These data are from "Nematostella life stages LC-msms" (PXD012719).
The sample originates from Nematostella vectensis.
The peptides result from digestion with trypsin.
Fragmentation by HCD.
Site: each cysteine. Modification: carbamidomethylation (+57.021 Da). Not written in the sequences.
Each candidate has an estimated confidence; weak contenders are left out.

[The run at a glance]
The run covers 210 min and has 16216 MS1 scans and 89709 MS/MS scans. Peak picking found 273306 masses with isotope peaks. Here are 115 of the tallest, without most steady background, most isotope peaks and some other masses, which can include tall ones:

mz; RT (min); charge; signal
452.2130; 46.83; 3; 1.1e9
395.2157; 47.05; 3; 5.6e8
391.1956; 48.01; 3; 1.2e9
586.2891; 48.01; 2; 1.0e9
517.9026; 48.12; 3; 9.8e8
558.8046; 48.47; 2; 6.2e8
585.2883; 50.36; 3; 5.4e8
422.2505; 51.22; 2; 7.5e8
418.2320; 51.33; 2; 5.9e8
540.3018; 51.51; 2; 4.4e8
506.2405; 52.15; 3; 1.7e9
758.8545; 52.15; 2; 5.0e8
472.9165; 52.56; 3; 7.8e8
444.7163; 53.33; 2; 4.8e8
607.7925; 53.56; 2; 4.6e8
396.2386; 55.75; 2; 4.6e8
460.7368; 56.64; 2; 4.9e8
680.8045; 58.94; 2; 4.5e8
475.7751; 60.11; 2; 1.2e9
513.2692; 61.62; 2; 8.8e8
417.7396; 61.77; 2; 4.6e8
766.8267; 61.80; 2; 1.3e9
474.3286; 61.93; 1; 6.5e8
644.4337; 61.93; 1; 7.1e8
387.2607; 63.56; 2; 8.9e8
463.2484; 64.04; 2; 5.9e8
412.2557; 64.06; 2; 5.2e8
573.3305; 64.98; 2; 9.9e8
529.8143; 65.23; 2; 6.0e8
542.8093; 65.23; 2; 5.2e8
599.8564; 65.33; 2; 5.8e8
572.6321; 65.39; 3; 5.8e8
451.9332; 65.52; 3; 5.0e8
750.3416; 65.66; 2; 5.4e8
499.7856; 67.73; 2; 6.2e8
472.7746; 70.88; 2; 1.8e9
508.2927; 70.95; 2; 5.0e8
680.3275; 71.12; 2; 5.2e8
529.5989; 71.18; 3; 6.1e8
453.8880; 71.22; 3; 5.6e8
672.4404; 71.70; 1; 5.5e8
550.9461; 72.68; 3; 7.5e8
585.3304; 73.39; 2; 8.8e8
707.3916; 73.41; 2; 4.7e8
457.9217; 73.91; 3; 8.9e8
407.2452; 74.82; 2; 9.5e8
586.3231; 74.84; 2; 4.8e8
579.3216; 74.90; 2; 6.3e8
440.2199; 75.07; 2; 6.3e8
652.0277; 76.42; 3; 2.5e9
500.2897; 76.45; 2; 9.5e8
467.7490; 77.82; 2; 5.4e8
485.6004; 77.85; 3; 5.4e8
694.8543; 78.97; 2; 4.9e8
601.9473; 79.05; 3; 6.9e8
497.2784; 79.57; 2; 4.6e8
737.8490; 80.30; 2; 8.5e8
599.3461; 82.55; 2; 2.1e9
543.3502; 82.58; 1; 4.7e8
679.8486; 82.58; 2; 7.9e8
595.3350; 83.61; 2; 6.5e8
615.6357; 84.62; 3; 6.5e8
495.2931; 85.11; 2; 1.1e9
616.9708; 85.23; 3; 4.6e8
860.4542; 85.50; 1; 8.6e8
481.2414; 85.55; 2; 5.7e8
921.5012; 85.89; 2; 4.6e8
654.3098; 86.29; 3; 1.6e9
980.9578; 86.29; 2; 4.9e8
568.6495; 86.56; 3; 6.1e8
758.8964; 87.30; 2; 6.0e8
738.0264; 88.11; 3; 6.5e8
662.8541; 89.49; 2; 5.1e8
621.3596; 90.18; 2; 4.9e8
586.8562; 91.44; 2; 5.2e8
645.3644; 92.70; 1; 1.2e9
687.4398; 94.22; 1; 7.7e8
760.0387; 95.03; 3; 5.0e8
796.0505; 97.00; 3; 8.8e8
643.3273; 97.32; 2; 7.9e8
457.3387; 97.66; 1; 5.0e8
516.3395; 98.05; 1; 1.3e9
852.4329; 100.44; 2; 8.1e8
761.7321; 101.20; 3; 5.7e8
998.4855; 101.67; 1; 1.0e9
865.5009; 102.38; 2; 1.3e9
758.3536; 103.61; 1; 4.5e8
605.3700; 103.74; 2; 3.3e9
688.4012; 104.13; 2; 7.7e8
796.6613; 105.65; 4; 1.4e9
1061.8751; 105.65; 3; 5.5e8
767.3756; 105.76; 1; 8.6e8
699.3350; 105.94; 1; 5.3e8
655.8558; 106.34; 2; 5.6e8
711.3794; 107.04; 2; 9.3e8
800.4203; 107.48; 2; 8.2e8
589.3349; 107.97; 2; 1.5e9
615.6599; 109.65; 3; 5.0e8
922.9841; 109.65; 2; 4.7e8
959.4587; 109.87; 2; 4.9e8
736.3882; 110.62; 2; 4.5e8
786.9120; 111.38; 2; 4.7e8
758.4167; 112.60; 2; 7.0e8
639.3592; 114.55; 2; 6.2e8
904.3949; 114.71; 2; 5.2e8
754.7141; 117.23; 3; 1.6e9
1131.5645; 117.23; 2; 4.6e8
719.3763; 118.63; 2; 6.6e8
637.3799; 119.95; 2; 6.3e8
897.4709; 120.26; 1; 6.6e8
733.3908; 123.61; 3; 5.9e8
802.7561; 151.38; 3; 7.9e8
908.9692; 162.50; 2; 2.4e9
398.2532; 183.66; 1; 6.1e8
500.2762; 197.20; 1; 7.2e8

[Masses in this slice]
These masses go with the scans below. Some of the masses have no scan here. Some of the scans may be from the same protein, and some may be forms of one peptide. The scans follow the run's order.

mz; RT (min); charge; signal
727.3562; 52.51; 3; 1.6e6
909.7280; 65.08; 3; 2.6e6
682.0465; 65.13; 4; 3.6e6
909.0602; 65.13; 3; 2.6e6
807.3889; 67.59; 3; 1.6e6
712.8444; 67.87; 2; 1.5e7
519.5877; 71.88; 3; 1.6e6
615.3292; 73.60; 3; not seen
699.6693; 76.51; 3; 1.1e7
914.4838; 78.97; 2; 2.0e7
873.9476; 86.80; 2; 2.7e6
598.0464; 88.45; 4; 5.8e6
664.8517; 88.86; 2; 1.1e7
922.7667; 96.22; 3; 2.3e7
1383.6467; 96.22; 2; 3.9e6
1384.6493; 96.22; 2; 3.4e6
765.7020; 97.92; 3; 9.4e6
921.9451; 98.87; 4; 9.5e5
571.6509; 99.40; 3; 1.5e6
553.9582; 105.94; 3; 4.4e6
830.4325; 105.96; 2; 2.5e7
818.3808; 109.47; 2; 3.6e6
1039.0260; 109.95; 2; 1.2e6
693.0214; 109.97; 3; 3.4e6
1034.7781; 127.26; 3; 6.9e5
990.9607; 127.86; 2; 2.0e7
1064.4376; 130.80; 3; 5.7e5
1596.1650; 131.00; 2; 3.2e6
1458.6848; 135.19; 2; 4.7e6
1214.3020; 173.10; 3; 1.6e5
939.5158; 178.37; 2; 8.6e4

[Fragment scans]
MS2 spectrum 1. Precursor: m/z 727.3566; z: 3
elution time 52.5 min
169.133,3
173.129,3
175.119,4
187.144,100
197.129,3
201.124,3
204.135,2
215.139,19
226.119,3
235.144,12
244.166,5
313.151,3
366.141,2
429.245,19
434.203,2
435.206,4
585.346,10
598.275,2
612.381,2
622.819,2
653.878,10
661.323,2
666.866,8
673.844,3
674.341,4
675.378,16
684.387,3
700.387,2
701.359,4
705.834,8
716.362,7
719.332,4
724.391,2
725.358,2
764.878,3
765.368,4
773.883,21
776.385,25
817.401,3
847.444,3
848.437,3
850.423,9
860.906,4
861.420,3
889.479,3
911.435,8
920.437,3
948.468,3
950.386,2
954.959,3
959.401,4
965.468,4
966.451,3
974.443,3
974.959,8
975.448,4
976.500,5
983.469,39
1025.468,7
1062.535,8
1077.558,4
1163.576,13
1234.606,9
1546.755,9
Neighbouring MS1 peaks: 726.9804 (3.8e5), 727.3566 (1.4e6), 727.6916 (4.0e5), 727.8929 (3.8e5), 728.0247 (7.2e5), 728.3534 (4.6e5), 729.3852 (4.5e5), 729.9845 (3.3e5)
Fragment annotation: y2+ +GK at 204.135 | y4+ +PQ at 429.245 | y5+ +R at 585.346 | y7+ +FD at 847.444 | y9+ +NT at 1062.535 | y10+ +T at 1163.576 | y11+ +A at 1234.606 | y13++ +SQ at 725.358 | y14+ +P at 1546.755 | y14++ at 773.883 | y15++ +S at 817.401 | y16++ +S at 860.906 | y17++ +T at 911.435 | y18++ +S at 954.959 | y19++ +G at 983.469 | b2+ +TI at 215.139 | y13-H2O++ at 716.362 | y14-H2O++ at 764.878 | y14-NH3++ at 765.368 | y19-NH3++ at 974.959 | b2-H2O+ at 197.129 | a2+ at 187.144 | a3+ at 244.166 | int(PQ) at 226.119 | int(PSQ) at 313.151
Likeliest peptide: TIGSTSSPSQATNTFDRPQGK
Confidence: 99%
Alternative assignments: none close

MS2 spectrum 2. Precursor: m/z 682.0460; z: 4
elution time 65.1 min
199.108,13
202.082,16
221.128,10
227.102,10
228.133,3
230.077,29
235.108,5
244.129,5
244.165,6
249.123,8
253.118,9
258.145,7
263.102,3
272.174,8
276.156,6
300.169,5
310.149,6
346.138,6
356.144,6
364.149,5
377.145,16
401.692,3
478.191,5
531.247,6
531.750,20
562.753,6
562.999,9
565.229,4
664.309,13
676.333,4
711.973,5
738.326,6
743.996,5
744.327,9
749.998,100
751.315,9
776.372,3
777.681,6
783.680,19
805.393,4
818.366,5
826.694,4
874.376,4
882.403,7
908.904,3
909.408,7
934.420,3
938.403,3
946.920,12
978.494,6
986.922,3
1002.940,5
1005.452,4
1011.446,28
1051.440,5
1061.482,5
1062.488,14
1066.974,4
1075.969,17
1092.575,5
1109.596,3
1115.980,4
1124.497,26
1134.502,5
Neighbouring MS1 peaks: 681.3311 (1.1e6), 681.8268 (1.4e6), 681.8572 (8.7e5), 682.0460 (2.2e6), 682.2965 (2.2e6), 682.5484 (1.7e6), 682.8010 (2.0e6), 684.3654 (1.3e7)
Fragment annotation: y2+ +EK at 276.156 | y4+ +CE at 565.229 | y13++ at 882.403 | y14++ +E at 946.920 | y15++ +E at 1011.446 | y16++ +E at 1075.969 | y17++ +P at 1124.497 | y17+++ at 749.998 | y18+++ +T at 783.680 | b2+ +ND at 230.077 | b3+ +F at 377.145 | b4+ +T at 478.191 | y2-H2O+ at 258.145 | y14-NH3++ at 938.403 | y15-NH3++ at 1002.940 | y17-NH3++ at 1115.980 | a2+ at 202.082 | int(TP) at 199.108 | int(FT-CO) at 221.128 | int(PE) at 227.102 | int(QV) at 228.133 | int(DF-CO) at 235.108 | int(FT) at 249.123 | int(DF) at 263.102 | int(DFT-H2O) at 346.138 | int(PEE) at 356.144 | int(DFT) at 364.149
Likeliest peptide: NDFTPEEEEQVRKENEWCEEK
Confidence: 99%
Alternative assignments: none close

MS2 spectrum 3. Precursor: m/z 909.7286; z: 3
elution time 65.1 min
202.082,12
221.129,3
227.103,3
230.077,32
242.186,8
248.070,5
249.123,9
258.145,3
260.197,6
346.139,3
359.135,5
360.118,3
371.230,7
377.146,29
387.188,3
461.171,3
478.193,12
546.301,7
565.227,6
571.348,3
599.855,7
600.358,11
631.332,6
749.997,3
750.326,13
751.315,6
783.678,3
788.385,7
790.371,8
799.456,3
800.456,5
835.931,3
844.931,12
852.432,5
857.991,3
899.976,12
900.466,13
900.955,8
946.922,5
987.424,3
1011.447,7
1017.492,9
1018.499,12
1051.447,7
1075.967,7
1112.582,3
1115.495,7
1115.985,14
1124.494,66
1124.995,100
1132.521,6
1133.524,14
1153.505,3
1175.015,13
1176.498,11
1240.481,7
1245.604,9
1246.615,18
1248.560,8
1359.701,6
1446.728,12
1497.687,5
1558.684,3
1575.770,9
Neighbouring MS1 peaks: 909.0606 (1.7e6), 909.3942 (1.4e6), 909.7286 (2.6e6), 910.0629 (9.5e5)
Fragment annotation: y4+ at 565.227 | y5+ +W at 751.315 | y14++ at 946.922 | y15++ +E at 1011.447 | y16++ +E at 1075.967 | y17++ +P at 1124.494 | y18++ +T at 1175.015 | y18+++ at 783.678 | y19++ +F at 1248.560 | b2+ +ND at 230.077 | b3+ +F at 377.146 | b4+ +T at 478.193 | y2-H2O+ at 258.145 | y3-H2O+ at 387.188 | y17-H2O++ at 1115.495 | y17-NH3++ at 1115.985 | b3-H2O+ at 359.135 | b3-NH3+ at 360.118 | b4-NH3+ at 461.171 | a2+ at 202.082 | y17++ 13C at 1124.995
Likeliest peptide: NDFTPEEEEQVRKENEWCEEK picked at isotope +2
Confidence: 90%
Alternative assignments: none close

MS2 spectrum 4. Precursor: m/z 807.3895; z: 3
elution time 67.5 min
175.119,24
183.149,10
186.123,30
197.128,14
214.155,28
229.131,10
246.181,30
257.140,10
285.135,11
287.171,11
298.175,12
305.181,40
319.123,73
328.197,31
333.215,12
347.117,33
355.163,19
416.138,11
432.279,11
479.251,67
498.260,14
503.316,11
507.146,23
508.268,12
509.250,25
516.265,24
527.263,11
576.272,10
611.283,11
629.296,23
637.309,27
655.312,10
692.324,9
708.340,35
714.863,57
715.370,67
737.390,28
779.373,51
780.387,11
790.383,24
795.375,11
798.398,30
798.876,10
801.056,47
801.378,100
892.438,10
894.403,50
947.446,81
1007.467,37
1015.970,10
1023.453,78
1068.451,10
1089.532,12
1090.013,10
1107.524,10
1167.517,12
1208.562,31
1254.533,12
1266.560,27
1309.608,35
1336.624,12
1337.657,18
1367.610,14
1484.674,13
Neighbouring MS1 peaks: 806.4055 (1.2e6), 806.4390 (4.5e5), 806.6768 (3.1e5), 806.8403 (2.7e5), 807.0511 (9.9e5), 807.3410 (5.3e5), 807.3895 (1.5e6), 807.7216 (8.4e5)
Fragment annotation: y1+ +R at 175.119 | y5+ at 637.309 | y6+ +A at 708.340 | y7+ +A at 779.373 | y8+ +D at 894.403 | y9+ +E at 1023.453 | y10++ +K at 576.272 | y11+ +G at 1208.562 | y12+ +T at 1309.608 | y12++ at 655.312 | y17++ at 947.446 | y18++ +H at 1015.970 | y2-NH3+ at 229.131 | y18-NH3++ at 1007.467 | b4-H2O+ at 508.268 | b4-NH3+ at 509.250 | a2+ at 214.155 | precursor-H2O+++ at 801.056 | precursor-NH3+++ at 801.378 | int(GK) at 186.123 | int(FH-CO) at 257.140 | int(FH) at 285.135 | int(TGK) at 287.171 | int(PEQ) at 355.163
Likeliest peptide: QLFHPEQMVTGKEDAANNYAR picked at isotope +1
Confidence: 98%
Alternative assignments: none close

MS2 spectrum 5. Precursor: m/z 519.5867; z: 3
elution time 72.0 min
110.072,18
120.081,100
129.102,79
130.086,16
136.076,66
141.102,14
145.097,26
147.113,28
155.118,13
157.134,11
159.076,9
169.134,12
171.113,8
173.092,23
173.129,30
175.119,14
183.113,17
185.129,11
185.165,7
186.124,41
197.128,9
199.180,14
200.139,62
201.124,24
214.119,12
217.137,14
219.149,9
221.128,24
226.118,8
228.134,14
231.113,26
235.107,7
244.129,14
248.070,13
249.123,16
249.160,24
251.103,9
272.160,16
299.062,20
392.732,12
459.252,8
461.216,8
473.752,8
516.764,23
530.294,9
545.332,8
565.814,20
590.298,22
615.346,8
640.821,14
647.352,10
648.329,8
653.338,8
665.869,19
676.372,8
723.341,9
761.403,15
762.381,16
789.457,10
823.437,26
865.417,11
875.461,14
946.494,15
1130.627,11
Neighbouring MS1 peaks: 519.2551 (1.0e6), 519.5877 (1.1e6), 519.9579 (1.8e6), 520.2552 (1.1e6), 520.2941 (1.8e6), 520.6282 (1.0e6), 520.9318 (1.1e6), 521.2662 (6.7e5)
Fragment annotation: y1+ +K at 147.113 | y5+ at 545.332 | y8++ +DEK at 459.252 | y9++ +D at 516.764 | y10++ +F at 590.298 | y11++ +T at 640.821 | y1-H2O+ at 129.102 | y1-NH3+ at 130.086 | y7-H2O++ at 392.732 | a2+ at 249.123 | immonium F at 120.081
Likeliest peptide: EFTFDDEKVEAVK
Confidence: 99%
Alternative assignments: none close

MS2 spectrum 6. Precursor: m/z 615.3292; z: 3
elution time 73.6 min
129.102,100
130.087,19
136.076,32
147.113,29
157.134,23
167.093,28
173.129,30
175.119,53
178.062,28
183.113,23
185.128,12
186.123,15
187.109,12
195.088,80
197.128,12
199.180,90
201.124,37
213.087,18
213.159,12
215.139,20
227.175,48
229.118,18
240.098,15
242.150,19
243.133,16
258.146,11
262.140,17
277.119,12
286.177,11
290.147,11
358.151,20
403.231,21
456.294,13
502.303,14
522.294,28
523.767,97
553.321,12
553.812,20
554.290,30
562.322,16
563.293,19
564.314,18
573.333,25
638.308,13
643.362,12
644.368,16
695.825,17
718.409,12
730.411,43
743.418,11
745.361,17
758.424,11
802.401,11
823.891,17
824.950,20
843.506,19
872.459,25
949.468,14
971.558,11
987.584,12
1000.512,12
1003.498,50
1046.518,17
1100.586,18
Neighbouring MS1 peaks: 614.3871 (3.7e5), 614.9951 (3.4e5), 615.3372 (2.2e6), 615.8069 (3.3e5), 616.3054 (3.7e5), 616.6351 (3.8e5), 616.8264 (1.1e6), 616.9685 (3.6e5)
Fragment annotation: y1+ +R at 175.119 | y2+ +D at 290.147 | y3+ +L at 403.231 | y4+ +V at 502.303 | y6+ +DI at 730.411 | y8+ +QI at 971.558 | y9+ +E at 1100.586 | y11++ +GK at 643.362 | y13++ +TV at 743.418 | y14++ +Y at 824.950 | b2+ +GH at 195.088 | b3+ +Y at 358.151 | a2+ at 167.093 | int(TVG) at 258.146 | immonium Y at 136.076
Likeliest peptide: GHYTVGKEQIDIVLDR picked at isotope +1
Confidence: 99%
Alternative assignments: none close

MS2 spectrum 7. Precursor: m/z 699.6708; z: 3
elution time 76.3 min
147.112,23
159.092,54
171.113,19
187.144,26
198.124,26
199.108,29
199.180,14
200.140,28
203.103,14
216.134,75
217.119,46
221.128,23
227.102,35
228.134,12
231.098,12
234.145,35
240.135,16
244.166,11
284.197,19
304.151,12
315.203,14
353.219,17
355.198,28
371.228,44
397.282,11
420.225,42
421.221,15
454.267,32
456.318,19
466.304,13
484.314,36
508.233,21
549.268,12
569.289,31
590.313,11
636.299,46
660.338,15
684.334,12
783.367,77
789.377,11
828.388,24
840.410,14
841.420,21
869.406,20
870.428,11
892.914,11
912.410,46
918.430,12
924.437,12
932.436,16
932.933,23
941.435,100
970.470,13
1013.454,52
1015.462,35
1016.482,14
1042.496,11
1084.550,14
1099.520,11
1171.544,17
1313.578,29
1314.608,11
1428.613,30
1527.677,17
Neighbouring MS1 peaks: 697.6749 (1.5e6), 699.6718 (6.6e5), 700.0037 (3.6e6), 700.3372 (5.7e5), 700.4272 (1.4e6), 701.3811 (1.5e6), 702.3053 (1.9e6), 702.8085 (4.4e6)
Fragment annotation: y5+ at 660.338 | y6+ +E at 789.377 | y7+ +E at 918.430 | y8+ +P at 1015.462 | y8++ at 508.233 | y15++ at 924.437 | b13++ at 783.367 | a2+ at 221.128
Likeliest peptide: TFNIKNDFTPEEEEQVR picked at isotope +1
Confidence: 70%
Alternative assignments: none close

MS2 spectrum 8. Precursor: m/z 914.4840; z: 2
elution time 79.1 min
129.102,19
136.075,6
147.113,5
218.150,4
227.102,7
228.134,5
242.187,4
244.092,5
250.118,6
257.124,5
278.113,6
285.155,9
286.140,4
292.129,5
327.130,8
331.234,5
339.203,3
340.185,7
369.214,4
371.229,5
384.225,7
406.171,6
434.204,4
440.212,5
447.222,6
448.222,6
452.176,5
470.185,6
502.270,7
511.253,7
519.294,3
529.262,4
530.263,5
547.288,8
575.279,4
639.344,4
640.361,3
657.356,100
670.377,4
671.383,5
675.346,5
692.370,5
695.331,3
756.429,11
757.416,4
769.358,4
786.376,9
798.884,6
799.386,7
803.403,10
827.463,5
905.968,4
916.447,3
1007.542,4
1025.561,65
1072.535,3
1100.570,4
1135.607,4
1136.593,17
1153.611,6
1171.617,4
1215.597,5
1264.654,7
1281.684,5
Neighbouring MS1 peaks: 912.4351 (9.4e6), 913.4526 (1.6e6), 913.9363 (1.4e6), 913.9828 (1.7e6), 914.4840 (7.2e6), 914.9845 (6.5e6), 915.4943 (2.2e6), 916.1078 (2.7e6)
Fragment annotation: y1+ +K at 147.113 | y2+ +A at 218.150 | y3+ +L at 331.234 | y7+ at 657.356 | y8+ +V at 756.429 | y9+ +A at 827.463 | y11+ +PT at 1025.561 | y12+ +Q at 1153.611 | y13+ +Q at 1281.684 | b4+ at 384.225 | b5+ +Y at 547.288 | b6+ +Q at 675.346 | b7+ +Q at 803.403 | b10+ +PTA at 1072.535 | b11+ +V at 1171.617 | y7-H2O+ at 639.344 | y12-H2O+ at 1135.607 | y12-NH3+ at 1136.593 | y13-NH3+ at 1264.654 | b5-NH3+ at 530.263 | b7-NH3+ at 786.376 | a2+ at 129.102 | a3+ at 242.187 | a5+ at 519.294 | precursor-NH3++ at 905.968 | int(IN) at 228.134 | int(NY-CO) at 250.118 | int(QQ) at 257.124 | int(NY) at 278.113 | int(GIN) at 285.155 | int(GDL) at 286.140 | int(YQ) at 292.129 | int(PGGD) at 327.130 | int(PTAV) at 369.214 | int(NYQ) at 406.171 | int(PGGDL) at 440.212 | int(GINY) at 448.222 | int(PGGDLA) at 511.253 | immonium Y at 136.075
Likeliest peptide: VGINYQQPTAVPGGDLAK
Confidence: 99%
Alternative assignments: none close

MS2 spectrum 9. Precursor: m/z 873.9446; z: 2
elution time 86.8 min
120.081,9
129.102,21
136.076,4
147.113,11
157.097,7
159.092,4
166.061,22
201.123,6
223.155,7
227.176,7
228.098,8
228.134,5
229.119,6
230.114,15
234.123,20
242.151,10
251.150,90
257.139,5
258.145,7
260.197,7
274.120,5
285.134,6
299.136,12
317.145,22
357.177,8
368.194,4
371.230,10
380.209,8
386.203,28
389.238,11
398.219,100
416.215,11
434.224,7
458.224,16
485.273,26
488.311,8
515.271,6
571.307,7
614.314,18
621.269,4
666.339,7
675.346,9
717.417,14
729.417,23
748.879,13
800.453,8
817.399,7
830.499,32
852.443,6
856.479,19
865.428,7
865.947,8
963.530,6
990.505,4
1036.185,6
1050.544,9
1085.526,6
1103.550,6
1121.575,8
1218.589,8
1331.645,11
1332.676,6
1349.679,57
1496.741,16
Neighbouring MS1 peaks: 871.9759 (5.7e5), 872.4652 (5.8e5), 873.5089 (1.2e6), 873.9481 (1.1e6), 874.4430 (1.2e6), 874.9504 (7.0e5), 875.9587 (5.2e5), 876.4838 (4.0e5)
Fragment annotation: y1+ +K at 147.113 | y4+ +SAE at 434.224 | y7+ +PVV at 729.417 | y8+ +A at 800.453 | y9+ +Y at 963.530 | y10+ +S at 1050.544 | y11+ +A at 1121.575 | y13+ +PM at 1349.679 | y13++ at 675.346 | y14+ +F at 1496.741 | y14++ at 748.879 | y15++ +H at 817.399 | b2+ +IH at 251.150 | b3+ +F at 398.219 | y1-H2O+ at 129.102 | y2-H2O+ at 258.145 | y4-H2O+ at 416.215 | y13-H2O+ at 1331.645 | y13-H2O++ at 666.339 | b3-H2O+ at 380.209 | a2+ at 223.155 | precursor-NH3++ at 865.428 | int(HF-CO) at 257.139 | int(HF) at 285.134 | int(PMASYA) at 621.269 | immonium F at 120.081 | immonium Y at 136.076
Likeliest peptide: IHFPMASYAPVVSAEK
Confidence: 99%
Alternative assignments: none close

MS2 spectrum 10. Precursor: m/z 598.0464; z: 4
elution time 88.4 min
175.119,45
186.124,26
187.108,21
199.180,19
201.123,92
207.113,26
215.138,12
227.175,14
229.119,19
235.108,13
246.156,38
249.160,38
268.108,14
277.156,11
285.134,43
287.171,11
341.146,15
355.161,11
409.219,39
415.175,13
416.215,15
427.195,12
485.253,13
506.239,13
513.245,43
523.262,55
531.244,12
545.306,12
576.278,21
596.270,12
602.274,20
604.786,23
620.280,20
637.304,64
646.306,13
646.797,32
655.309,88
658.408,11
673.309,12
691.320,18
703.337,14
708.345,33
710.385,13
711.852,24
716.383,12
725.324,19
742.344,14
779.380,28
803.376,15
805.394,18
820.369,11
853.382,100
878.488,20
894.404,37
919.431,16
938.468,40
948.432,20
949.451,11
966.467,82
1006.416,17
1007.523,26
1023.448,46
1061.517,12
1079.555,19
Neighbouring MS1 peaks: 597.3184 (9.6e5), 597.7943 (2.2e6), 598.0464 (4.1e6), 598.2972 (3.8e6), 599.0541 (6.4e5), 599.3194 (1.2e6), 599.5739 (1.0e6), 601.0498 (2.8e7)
Fragment annotation: y1+ +R at 175.119 | y2+ +A at 246.156 | y3+ +Y at 409.219 | y4+ +N at 523.262 | y5+ +N at 637.304 | y6+ +A at 708.345 | y7+ +A at 779.380 | y8+ +D at 894.404 | y9+ +E at 1023.448 | y10++ +K at 576.278 | y11++ +G at 604.786 | y12++ +T at 655.309 | y13++ +I at 711.852 | y17++ at 938.468 | b2+ +DL at 229.119 | b4+ +FH at 513.245 | b6+ +PD at 725.324 | b7+ +Q at 853.382 | b7++ at 427.195 | b8+ +L at 966.467 | b9+ +I at 1079.555 | b14++ at 805.394 | y4-NH3+ at 506.239 | y5-NH3+ at 620.280 | y6-NH3+ at 691.320 | y9-NH3+ at 1006.416 | y11-NH3++ at 596.270 | y12-H2O++ at 646.306 | y12-NH3++ at 646.797 | y13-NH3++ at 703.337 | a2+ at 201.123 | a4+ at 485.253 | int(GK) at 186.124 | int(LI-CO) at 199.180 | int(YA-CO) at 207.113 | int(IT) at 215.138 | int(LI) at 227.175 | int(YA) at 235.108 | int(FH) at 285.134 | int(TGK) at 287.171 | int(PDQ) at 341.146 | int(TGKE) at 416.215
Likeliest peptide: DLFHPDQLITGKEDAANNYAR picked at isotope +1
Confidence: 99%
Alternative assignments: none close

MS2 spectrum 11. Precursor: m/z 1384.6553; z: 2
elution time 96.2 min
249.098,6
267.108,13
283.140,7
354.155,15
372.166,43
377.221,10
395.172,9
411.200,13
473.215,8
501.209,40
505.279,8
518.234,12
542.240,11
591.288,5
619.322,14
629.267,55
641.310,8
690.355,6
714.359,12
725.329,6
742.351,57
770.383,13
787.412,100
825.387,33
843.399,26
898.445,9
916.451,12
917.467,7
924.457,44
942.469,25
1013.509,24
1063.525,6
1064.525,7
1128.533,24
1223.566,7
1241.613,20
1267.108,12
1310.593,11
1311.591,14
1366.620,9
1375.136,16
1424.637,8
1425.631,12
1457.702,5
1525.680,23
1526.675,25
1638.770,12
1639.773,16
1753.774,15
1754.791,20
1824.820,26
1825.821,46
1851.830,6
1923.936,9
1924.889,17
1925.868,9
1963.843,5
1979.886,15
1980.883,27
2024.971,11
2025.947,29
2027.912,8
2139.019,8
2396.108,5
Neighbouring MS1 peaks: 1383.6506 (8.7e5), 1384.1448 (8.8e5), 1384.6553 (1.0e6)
Fragment annotation: y3+ +MVK at 377.221 | y4+ +Q at 505.279 | y5+ +N at 619.322 | y6+ +A at 690.355 | y7+ +P at 787.412 | y8+ +E at 916.451 | y9+ +F at 1063.525 | y10+ +C at 1223.566 | y11+ +S at 1310.593 | y12+ +N(+0.98) at 1425.631 | y13+ +T at 1526.675 | y14+ +I at 1639.773 | y15+ +D at 1754.791 | y16+ +A at 1825.821 | y17+ +V at 1924.889 | y18+ +T at 2025.947 | y19+ +L at 2139.019 | y21+ +EQ at 2396.108 | y22++ +H at 1267.108 | b3+ +AYH at 372.166 | b4+ +E at 501.209 | b5+ +Q at 629.267 | b6+ +L at 742.351 | b7+ +T at 843.399 | b8+ +V at 942.469 | b9+ +A at 1013.509 | b10+ +D at 1128.533 | b11+ +I at 1241.613 | b13+ +TN(+0.98) at 1457.702 | b16+ +SCF at 1851.830 | b17+ +E at 1980.883 | y7-NH3+ at 770.383 | y8-H2O+ at 898.445 | b3-H2O+ at 354.155 | b6-NH3+ at 725.329 | b7-H2O+ at 825.387 | b8-H2O+ at 924.457 | b17-NH3+ at 1963.843 | a4+ at 473.215 | a6+ at 714.359 | precursor-H2O++ at 1375.136 | int(HE-H2O) at 249.098 | int(HE) at 267.108 | int(PAN) at 283.140 | int(PANQ) at 411.200 | int(PANQM) at 542.240 | int(PANQMV) at 641.310 | y9+ 13C at 1064.525 | y11+ 13C at 1311.591
Likeliest peptide: AYHEQLTVADITN(+0.98)SCFEPANQMVK picked at isotope +1
Confidence: 65%
Alternative assignments: AYHEQLTVADITNSCFEPANQMVK picked at isotope +2, probability 25%

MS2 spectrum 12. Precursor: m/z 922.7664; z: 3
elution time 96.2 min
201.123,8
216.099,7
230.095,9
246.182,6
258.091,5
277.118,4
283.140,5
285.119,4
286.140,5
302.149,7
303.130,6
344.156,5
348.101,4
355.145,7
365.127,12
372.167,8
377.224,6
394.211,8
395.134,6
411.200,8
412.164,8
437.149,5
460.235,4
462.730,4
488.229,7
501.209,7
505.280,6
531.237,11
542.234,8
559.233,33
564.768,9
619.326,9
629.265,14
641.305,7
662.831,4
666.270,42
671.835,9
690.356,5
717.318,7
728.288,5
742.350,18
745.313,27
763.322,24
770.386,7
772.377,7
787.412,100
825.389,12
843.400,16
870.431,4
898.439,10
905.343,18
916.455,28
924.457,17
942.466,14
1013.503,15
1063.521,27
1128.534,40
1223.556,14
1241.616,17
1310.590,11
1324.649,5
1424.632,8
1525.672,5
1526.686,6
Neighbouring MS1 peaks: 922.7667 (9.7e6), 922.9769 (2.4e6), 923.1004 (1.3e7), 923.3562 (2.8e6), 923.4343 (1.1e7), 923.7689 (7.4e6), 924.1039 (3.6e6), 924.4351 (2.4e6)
Fragment annotation: y2+ +VK at 246.182 | y3+ +M at 377.224 | y4+ +Q at 505.280 | y5+ +N at 619.326 | y6+ +A at 690.356 | y7+ +P at 787.412 | y7++ at 394.211 | y8+ +E at 916.455 | y9+ +F at 1063.521 | y10+ +C at 1223.556 | y11+ +S at 1310.590 | y12+ +N at 1424.632 | y13+ +T at 1525.672 | b3+ +AYH at 372.167 | b4+ +E at 501.209 | b5+ +Q at 629.265 | b6+ +L at 742.350 | b7+ +T at 843.400 | b8+ +V at 942.466 | b9+ +A at 1013.503 | b10+ +D at 1128.534 | b10++ at 564.768 | b11+ +I at 1241.616 | b12++ +T at 671.835 | b14++ +NS at 772.377 | y7-NH3+ at 770.386 | y8-H2O+ at 898.439 | b7-H2O+ at 825.389 | b8-H2O+ at 924.457 | b8-H2O++ at 462.730 | b12-H2O+ at 1324.649 | b12-H2O++ at 662.831 | int(TV) at 201.123 | int(TN) at 216.099 | int(FE) at 277.118 | int(PAN) at 283.140 | int(TNS-H2O) at 285.119 | int(VAD) at 286.140 | int(TNS) at 303.130 | int(PANQ) at 411.200 | int(CFE) at 437.149 | int(PANQMV) at 641.305 | y13+ 13C at 1526.686
Likeliest peptide: AYHEQLTVADITNSCFEPANQMVK
Confidence: 99%
Alternative assignments: none close

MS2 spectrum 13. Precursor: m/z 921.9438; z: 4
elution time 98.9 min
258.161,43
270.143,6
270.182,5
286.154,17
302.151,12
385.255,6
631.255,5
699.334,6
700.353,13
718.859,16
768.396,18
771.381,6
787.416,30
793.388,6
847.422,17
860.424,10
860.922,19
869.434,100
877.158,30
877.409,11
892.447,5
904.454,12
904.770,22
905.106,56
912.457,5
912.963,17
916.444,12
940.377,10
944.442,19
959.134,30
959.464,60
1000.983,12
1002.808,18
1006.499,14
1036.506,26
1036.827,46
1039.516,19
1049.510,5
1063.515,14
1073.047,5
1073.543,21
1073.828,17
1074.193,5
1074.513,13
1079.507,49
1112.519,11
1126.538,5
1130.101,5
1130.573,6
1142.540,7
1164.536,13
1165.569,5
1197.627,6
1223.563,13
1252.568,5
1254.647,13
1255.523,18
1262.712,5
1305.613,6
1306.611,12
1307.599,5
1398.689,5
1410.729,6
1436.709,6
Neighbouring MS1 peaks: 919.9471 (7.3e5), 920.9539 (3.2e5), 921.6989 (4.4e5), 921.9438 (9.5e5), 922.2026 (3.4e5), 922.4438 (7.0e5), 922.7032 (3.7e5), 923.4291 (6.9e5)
Fragment annotation: none made
Likeliest peptide: no confident match

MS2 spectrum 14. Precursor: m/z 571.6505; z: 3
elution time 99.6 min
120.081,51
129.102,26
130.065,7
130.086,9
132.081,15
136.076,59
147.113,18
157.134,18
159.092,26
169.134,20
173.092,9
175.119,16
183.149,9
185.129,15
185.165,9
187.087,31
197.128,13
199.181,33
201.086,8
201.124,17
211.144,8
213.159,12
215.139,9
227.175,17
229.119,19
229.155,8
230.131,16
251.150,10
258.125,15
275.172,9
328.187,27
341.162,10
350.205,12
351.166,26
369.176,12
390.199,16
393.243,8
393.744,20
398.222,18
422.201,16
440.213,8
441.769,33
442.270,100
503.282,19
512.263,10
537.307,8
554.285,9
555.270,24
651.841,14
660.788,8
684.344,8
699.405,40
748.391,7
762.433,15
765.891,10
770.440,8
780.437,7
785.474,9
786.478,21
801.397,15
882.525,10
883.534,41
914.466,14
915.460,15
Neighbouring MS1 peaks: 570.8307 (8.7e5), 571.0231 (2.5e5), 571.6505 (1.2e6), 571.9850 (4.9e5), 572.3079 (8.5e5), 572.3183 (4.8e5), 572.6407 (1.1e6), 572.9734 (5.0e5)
Fragment annotation: y1+ +K at 147.113 | y4+ +GAD at 390.199 | y5+ +I at 503.282 | y7+ +PV at 699.405 | y7++ at 350.205 | y8+ +A at 770.440 | b2+ +IH at 251.150 | b3+ +F at 398.222 | b7+ at 780.437 | y1-H2O+ at 129.102 | y1-NH3+ at 130.086 | y4-NH3++ at 187.087 | b7-H2O+ at 762.433 | immonium F at 120.081 | immonium Y at 136.076
Likeliest peptide: IHFPLATYAPVIGADK
Confidence: 99%
Alternative assignments: none close

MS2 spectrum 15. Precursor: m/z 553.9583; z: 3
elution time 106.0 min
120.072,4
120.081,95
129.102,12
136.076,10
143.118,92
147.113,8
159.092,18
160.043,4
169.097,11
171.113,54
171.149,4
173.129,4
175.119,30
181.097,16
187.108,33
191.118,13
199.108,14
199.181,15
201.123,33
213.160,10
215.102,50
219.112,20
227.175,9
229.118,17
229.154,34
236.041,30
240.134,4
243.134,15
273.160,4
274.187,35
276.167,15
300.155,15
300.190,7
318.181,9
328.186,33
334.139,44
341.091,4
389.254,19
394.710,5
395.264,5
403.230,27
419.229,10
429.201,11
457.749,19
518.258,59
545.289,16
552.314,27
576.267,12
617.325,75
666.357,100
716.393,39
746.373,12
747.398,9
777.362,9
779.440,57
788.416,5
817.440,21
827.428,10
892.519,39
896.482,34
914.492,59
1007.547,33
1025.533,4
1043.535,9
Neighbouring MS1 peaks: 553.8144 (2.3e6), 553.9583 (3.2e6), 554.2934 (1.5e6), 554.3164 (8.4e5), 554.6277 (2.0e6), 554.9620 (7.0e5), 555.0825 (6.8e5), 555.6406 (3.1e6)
Fragment annotation: y1+ +R at 175.119 | y2+ +V at 274.187 | y3+ +E at 403.230 | y4+ +D at 518.258 | y6+ +VV at 716.393 | y7+ +T at 817.440 | y8+ +P at 914.492 | y8++ at 457.749 | b2+ +AV at 171.113 | b3+ +F at 318.181 | b6+ +ADL at 617.325 | b7+ +E at 746.373 | b10+ +PTV at 1043.535 | y8-H2O+ at 896.482 | b10-H2O+ at 1025.533 | a2+ at 143.118 | int(TV-CO) at 173.129 | int(PT-H2O) at 181.097 | int(VD-CO) at 187.108 | int(FA-CO) at 191.118 | int(PT) at 199.108 | int(TV) at 201.123 | int(VD) at 215.102 | int(FA) at 219.112 | int(DL) at 229.118 | int(LE) at 243.134 | int(ADL) at 300.155 | int(TVV) at 300.190 | int(FAD) at 334.139 | int(ADLE) at 429.201 | immonium F at 120.081
Likeliest peptide: AVFADLEPTVVDEVR
Confidence: 99%
Alternative assignments: none close

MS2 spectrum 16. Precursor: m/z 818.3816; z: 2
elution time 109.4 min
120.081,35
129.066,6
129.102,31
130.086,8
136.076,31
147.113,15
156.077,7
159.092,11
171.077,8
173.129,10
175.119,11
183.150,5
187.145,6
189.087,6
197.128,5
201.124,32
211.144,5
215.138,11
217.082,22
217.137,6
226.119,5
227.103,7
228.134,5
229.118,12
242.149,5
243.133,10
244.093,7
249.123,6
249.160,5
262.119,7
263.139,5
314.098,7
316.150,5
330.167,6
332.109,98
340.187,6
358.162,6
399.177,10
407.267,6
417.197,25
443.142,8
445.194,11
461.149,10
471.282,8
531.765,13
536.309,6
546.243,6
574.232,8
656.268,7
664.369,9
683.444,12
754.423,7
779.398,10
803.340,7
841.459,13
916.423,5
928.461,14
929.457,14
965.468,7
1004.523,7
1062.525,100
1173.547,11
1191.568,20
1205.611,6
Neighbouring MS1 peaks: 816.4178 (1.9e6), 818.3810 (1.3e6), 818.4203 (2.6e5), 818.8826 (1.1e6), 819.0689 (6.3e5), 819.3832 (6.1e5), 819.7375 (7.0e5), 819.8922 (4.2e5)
Fragment annotation: y1+ +K at 147.113 | y3+ +FL at 407.267 | y4+ +E at 536.309 | y5+ +Q at 664.369 | y6+ +D at 779.398 | y7+ +W at 965.468 | y8+ +P at 1062.525 | y8++ at 531.765 | y9+ +E at 1191.568 | b2+ +TD at 217.082 | b3+ +D at 332.109 | b4+ +I at 445.194 | b5+ +E at 574.232 | y1-H2O+ at 129.102 | y1-NH3+ at 130.086 | y9-H2O+ at 1173.547 | b3-H2O+ at 314.098 | a2+ at 189.087 | a4+ at 417.197 | a5+ at 546.243 | int(DI-CO) at 201.124 | int(IE-CO) at 215.138 | int(EP) at 227.103 | int(DI) at 229.118 | int(IE) at 243.133 | int(DQ) at 244.093 | int(IEP) at 340.187 | int(DIE) at 358.162 | int(PWDQE) at 656.268 | int(PWDQEF) at 803.340 | immonium F at 120.081 | immonium W at 159.092
Likeliest peptide: TDDIEPWDQEFLK
Confidence: 99%
Alternative assignments: none close

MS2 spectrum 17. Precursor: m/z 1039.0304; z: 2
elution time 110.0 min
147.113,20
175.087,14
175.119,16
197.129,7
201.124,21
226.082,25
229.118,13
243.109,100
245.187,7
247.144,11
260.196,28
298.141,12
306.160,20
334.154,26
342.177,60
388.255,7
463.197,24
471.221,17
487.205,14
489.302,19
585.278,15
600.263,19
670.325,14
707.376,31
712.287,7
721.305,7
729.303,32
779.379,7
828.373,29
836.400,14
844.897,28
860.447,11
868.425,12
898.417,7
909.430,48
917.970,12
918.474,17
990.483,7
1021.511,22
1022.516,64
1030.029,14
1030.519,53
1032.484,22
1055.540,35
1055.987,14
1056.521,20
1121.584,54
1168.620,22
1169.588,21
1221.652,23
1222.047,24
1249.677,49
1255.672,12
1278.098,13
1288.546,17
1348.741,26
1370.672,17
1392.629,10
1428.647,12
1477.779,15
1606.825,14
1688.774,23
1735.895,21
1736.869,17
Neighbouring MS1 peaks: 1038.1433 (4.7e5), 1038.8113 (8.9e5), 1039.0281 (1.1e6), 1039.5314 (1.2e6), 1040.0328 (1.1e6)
Fragment annotation: y1+ +K at 147.113 | y2+ +L at 260.196 | y3+ +Q at 388.255 | y4+ +T at 489.302 | y6+ +SM at 707.376 | y8+ +SD at 909.430 | y9+ +L at 1022.516 | y10+ +V at 1121.584 | y11+ +K at 1249.677 | y12+ +V at 1348.741 | y13+ +E at 1477.779 | y14+ +E at 1606.825 | y15+ +E at 1735.895 | y16++ +V at 917.970 | b2+ +NQ at 243.109 | b3+ +V at 342.177 | b4+ +E at 471.221 | b5+ +E at 600.263 | b6+ +E at 729.303 | b7+ +V at 828.373 | b9+ +KV at 1055.540 | b10+ +L at 1168.620 | b11+ +S at 1255.672 | b12+ +D at 1370.672 | b2-NH3+ at 226.082 | b6-NH3+ at 712.287 | b15-H2O++ at 836.400 | precursor-H2O++ at 1030.029 | precursor-NH3++ at 1030.519 | int(LS) at 201.124 | int(VE) at 229.118 | int(VEEE) at 487.205 | y16++ 13C at 918.474
Likeliest peptide: NQVEEEVKVLSDSMTQLK
Confidence: 99%
Alternative assignments: none close

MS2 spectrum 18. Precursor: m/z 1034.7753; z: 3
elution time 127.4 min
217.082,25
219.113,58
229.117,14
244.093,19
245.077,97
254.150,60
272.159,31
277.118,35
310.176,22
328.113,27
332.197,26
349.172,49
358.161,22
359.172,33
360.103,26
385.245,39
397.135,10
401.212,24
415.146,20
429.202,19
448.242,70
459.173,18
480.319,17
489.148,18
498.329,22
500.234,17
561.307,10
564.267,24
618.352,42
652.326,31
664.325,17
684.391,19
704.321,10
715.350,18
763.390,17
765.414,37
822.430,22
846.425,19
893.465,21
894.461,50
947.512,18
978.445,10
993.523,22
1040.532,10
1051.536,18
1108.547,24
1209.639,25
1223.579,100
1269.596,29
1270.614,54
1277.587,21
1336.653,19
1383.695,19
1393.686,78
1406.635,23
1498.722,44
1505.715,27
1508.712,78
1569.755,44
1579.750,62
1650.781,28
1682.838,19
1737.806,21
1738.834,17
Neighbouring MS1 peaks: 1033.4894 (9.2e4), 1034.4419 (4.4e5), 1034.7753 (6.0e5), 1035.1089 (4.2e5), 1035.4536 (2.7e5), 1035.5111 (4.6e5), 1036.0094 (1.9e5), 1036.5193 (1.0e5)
Fragment annotation: b2+ +ED at 245.077 | b3+ +L at 358.161 | b4+ +A at 429.202 | b5+ +A at 500.234 | b11+ at 1277.587 | b12+ +E at 1406.635 | b13+ +V at 1505.715 | y2-H2O+ at 277.118 | a2+ at 217.082
Likeliest peptide: EDLAALEKDYEEVGADSPDDSVVDEDEF picked at isotope +1
Confidence: 90%
Alternative assignments: none close

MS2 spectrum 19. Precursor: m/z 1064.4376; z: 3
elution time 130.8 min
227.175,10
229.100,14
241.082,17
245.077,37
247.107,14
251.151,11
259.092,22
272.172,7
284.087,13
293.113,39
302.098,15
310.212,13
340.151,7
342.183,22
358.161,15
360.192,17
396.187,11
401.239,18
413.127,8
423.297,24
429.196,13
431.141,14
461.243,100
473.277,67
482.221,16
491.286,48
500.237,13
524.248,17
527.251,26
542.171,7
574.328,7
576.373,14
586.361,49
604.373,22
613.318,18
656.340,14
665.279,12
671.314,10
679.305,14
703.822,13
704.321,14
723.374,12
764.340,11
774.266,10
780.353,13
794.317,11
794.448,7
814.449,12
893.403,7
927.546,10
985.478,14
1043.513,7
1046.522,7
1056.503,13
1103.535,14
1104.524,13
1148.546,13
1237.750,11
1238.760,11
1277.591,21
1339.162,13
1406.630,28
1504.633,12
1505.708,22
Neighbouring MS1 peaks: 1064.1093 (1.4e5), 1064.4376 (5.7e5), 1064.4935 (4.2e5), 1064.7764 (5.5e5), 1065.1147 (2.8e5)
Fragment annotation: b2+ +ED at 245.077 | b3+ +L at 358.161 | b4+ +A at 429.196 | b5+ +A at 500.237 | b6+ +L at 613.318 | b9+ +EKD at 985.478 | b10+ +Y at 1148.546 | b11+ +E at 1277.591 | b12+ +E at 1406.630 | b12++ at 703.822 | b13+ +V at 1505.708 | y2-H2O+ at 293.113 | b3-H2O+ at 340.151 | b5-H2O+ at 482.221 | int(EGD-H2O) at 284.087 | int(EGD) at 302.098 | int(EEGD) at 431.141 | b12++ 13C at 704.321
Likeliest peptide: EDLAALEKDYEEVGADSVADAEEEEGDEY picked at isotope +1
Confidence: 90%
Alternative assignments: none close

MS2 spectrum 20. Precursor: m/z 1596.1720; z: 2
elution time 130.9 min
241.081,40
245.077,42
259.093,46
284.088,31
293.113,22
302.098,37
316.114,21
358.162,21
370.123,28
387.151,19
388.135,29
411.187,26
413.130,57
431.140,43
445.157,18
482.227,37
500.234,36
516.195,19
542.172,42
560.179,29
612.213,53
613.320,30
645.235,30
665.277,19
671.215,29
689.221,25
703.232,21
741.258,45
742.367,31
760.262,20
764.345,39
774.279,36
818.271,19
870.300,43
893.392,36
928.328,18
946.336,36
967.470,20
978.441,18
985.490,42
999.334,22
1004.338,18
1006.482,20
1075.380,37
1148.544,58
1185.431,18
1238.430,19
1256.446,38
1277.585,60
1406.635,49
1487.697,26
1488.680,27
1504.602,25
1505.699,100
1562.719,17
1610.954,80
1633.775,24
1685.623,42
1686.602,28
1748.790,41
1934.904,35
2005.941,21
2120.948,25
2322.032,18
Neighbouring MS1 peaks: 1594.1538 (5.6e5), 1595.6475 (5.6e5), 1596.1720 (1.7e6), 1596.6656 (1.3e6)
Fragment annotation: y5+ at 612.213 | y6+ +E at 741.258 | y7+ +E at 870.300 | y8+ +E at 999.334 | y11+ +ADA at 1256.446 | y16+ at 1685.623 | b2+ +ED at 245.077 | b3+ +L at 358.162 | b5+ +AA at 500.234 | b6+ +L at 613.320 | b7+ +E at 742.367 | b9+ +KD at 985.490 | b10+ +Y at 1148.544 | b11+ +E at 1277.585 | b12+ +E at 1406.635 | b13+ +V at 1505.699 | b14+ +G at 1562.719 | b15+ +A at 1633.775 | b16+ +D at 1748.790 | b18+ +SV at 1934.904 | b19+ +A at 2005.941 | b20+ +D at 2120.948 | y2-H2O+ at 293.113 | y11-H2O+ at 1238.430 | b4-H2O+ at 411.187 | b5-H2O+ at 482.227 | b9-H2O+ at 967.470 | b13-H2O+ at 1487.697 | b13-NH3+ at 1488.680 | int(EE-H2O) at 241.081 | int(EE) at 259.093 | int(EGD-H2O) at 284.088 | int(EGD) at 302.098 | int(DAE) at 316.114 | int(EEE-H2O) at 370.123 | int(ADAE) at 387.151 | int(EEE) at 388.135 | int(EEGD) at 431.140 | int(DAEE) at 445.157
Likeliest peptide: EDLAALEKDYEEVGADSVADAEEEEGDEY picked at isotope +1
Confidence: 99%
Alternative assignments: none close

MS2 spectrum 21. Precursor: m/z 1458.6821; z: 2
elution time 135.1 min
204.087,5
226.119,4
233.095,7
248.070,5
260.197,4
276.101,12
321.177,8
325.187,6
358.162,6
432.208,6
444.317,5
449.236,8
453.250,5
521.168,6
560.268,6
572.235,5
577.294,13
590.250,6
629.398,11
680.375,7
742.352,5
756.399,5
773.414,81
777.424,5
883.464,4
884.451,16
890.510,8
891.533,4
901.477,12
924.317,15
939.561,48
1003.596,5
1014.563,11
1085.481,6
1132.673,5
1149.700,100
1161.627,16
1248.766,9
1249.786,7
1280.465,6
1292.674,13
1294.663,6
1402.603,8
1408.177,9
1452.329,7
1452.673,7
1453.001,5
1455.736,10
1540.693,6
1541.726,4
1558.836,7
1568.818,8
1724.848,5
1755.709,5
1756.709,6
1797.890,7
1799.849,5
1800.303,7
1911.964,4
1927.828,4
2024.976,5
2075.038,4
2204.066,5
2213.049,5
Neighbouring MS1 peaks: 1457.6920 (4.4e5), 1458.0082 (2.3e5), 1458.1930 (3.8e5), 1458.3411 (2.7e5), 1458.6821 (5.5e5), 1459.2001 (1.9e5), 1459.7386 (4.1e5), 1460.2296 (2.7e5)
Fragment annotation: y2+ +LK at 260.197 | y4+ +AI at 444.317 | y6+ +NA at 629.398 | y9+ +PNV at 939.561 | y11+ +PL at 1149.700 | y12+ +V at 1248.766 | b2+ +TM at 233.095 | b5+ +LED at 590.250 | y11-NH3+ at 1132.673 | b5-H2O+ at 572.235 | int(LPN) at 325.187 | int(LED) at 358.162
Likeliest peptide: TMLEDLGMDEDDDDAVPLPNVNAAILK picked at isotope +2
Confidence: 90%
Alternative assignments: none close

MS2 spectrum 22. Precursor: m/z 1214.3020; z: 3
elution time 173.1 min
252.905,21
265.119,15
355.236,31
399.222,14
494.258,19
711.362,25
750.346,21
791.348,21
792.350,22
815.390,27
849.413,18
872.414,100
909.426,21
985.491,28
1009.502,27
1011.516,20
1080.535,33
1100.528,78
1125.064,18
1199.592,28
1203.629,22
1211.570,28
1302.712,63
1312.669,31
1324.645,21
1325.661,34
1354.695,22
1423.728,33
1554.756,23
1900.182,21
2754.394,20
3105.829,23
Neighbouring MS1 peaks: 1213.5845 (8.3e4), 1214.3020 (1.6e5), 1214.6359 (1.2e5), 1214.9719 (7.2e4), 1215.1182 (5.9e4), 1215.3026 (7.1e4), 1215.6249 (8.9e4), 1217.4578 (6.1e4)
Fragment annotation: y4+ at 494.258 | y7+ +TGY at 815.390 | y8+ +G at 872.414 | y9+ +I at 985.491 | y10+ +D at 1100.528 | y11+ +V at 1199.592 | y12+ +L at 1312.669 | b3+ +QIL at 355.236 | b11+ at 1203.629 | b12+ +V at 1302.712
Likeliest peptide: QILVPLSASMYVPGTLENVDTVLVDIGTGYFAEK picked at isotope +1
Confidence: 85%
Alternative assignments: none close

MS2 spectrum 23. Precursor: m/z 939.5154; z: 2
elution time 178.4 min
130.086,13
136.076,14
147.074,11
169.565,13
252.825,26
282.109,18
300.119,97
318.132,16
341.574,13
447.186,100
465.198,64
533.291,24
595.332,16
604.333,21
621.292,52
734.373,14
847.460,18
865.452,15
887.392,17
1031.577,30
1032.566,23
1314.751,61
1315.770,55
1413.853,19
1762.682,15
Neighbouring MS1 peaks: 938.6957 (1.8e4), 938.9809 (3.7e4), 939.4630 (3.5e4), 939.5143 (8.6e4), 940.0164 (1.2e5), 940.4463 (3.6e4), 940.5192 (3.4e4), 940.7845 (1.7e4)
Fragment annotation: y5+ at 533.291 | y6+ +A at 604.333 | y10+ at 1031.577 | y13+ +GLL at 1314.751 | y14+ +V at 1413.853 | b3+ +(+42.01)-SST at 318.132 | b4+ +F at 465.198 | b6+ +VG at 621.292 | b7+ +L at 734.373 | b8+ +L at 847.460 | y1-NH3+ at 130.086 | b3-H2O+ at 300.119 | b4-H2O+ at 447.186
Likeliest peptide: (+42.01)-SSTFVGLLSNIIASADLK
Confidence: 90%
Alternative assignments: none close

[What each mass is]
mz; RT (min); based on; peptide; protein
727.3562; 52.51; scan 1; TIGSTSSPSQATNTFDRPQGK; RNA-polymerase II-associated protein 3-like C-terminal domain-containing protein (A7SYL2)
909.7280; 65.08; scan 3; NDFTPEEEEQVRKENEWCEEK picked at isotope +2; S-phase kinase-associated protein 1 (A7S0E4)
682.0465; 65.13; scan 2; NDFTPEEEEQVRKENEWCEEK; S-phase kinase-associated protein 1 (A7S0E4)
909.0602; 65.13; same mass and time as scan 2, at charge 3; NDFTPEEEEQVRKENEWCEEK; S-phase kinase-associated protein 1 (A7S0E4)
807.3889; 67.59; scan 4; QLFHPEQMVTGKEDAANNYAR picked at isotope +1; a variant or close relative of Tubulin alpha chain (A7SDY3)
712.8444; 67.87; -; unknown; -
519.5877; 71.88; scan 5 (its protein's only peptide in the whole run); EFTFDDEKVEAVK; DUF4476 domain-containing protein (A7SBE4) (rests on one peptide)
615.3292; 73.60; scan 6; GHYTVGKEQIDIVLDR picked at isotope +1; a variant or close relative of Tubulin alpha chain (A7SDY3)
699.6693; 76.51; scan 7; TFNIKNDFTPEEEEQVR picked at isotope +1 (uncertain); S-phase kinase-associated protein 1 (A7S0E4), if the peptide is right
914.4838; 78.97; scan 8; VGINYQQPTAVPGGDLAK; a variant or close relative of Tubulin alpha chain (A7SDY3)
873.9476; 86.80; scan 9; IHFPMASYAPVVSAEK; a variant or close relative of Tubulin alpha chain (A7SDY3)
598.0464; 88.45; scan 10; DLFHPDQLITGKEDAANNYAR picked at isotope +1; a variant or close relative of Tubulin alpha chain (A7SDY3)
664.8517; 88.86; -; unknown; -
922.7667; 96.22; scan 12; AYHEQLTVADITNSCFEPANQMVK; a variant or close relative of Tubulin alpha chain (A7SDY3)
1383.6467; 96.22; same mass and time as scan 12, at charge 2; AYHEQLTVADITNSCFEPANQMVK; a variant or close relative of Tubulin alpha chain (A7SDY3)
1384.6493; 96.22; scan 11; AYHEQLTVADITN(+0.98)SCFEPANQMVK picked at isotope +1 (uncertain); a variant or close relative of Tubulin alpha chain (A7SDY3)
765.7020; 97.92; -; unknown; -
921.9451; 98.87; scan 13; unknown; -
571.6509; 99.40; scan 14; IHFPLATYAPVIGADK; a variant or close relative of Tubulin alpha chain (A7SDY3)
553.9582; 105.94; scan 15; AVFADLEPTVVDEVR; a variant or close relative of Tubulin alpha chain (A7SDY3)
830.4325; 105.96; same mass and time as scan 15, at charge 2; AVFADLEPTVVDEVR; a variant or close relative of Tubulin alpha chain (A7SDY3)
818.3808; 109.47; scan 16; TDDIEPWDQEFLK; S-phase kinase-associated protein 1 (A7S0E4)
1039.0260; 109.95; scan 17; NQVEEEVKVLSDSMTQLK; Prefoldin subunit 5 (A7RUT5)
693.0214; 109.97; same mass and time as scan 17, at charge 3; NQVEEEVKVLSDSMTQLK; Prefoldin subunit 5 (A7RUT5)
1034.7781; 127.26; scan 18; EDLAALEKDYEEVGADSPDDSVVDEDEF picked at isotope +1; a variant or close relative of Tubulin alpha chain (A7SDY3)
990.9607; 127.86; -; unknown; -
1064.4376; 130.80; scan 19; EDLAALEKDYEEVGADSVADAEEEEGDEY picked at isotope +1; a variant or close relative of Tubulin alpha chain (A7SDY3)
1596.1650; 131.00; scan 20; EDLAALEKDYEEVGADSVADAEEEEGDEY picked at isotope +1; a variant or close relative of Tubulin alpha chain (A7SDY3)
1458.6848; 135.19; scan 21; TMLEDLGMDEDDDDAVPLPNVNAAILK picked at isotope +2; S-phase kinase-associated protein 1 (A7S0E4)
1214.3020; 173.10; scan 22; QILVPLSASMYVPGTLENVDTVLVDIGTGYFAEK picked at isotope +1; Prefoldin subunit 5 (A7RUT5)
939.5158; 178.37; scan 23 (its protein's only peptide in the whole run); (+42.01)-SSTFVGLLSNIIASADLK; Mitochondria-eating protein (A7RFS0) (rests on one peptide)

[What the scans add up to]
- Scans 2, 3, 16 and 21: 3 peptides of S-phase kinase-associated protein 1 (NEMVEDRAFT_v1g164893, A7S0E4). These scans cover residues 29-55, 81-93 and 142-162 of its 162 residues. Scan 7 may belong here too.
- Scans 4, 6, 8, 9, 10, 11, 12, 14, 15, 18, 19 and 20: 10 peptides of Tubulin alpha chain (NEMVEDRAFT_v1g244590, A7SDY3) or of its close relatives.
- Scans 17 and 22: 2 peptides of Prefoldin subunit 5 (NEMVEDRAFT_v1g162962, A7RUT5). These scans cover residues 23-40 and 64-97 of its 157 residues.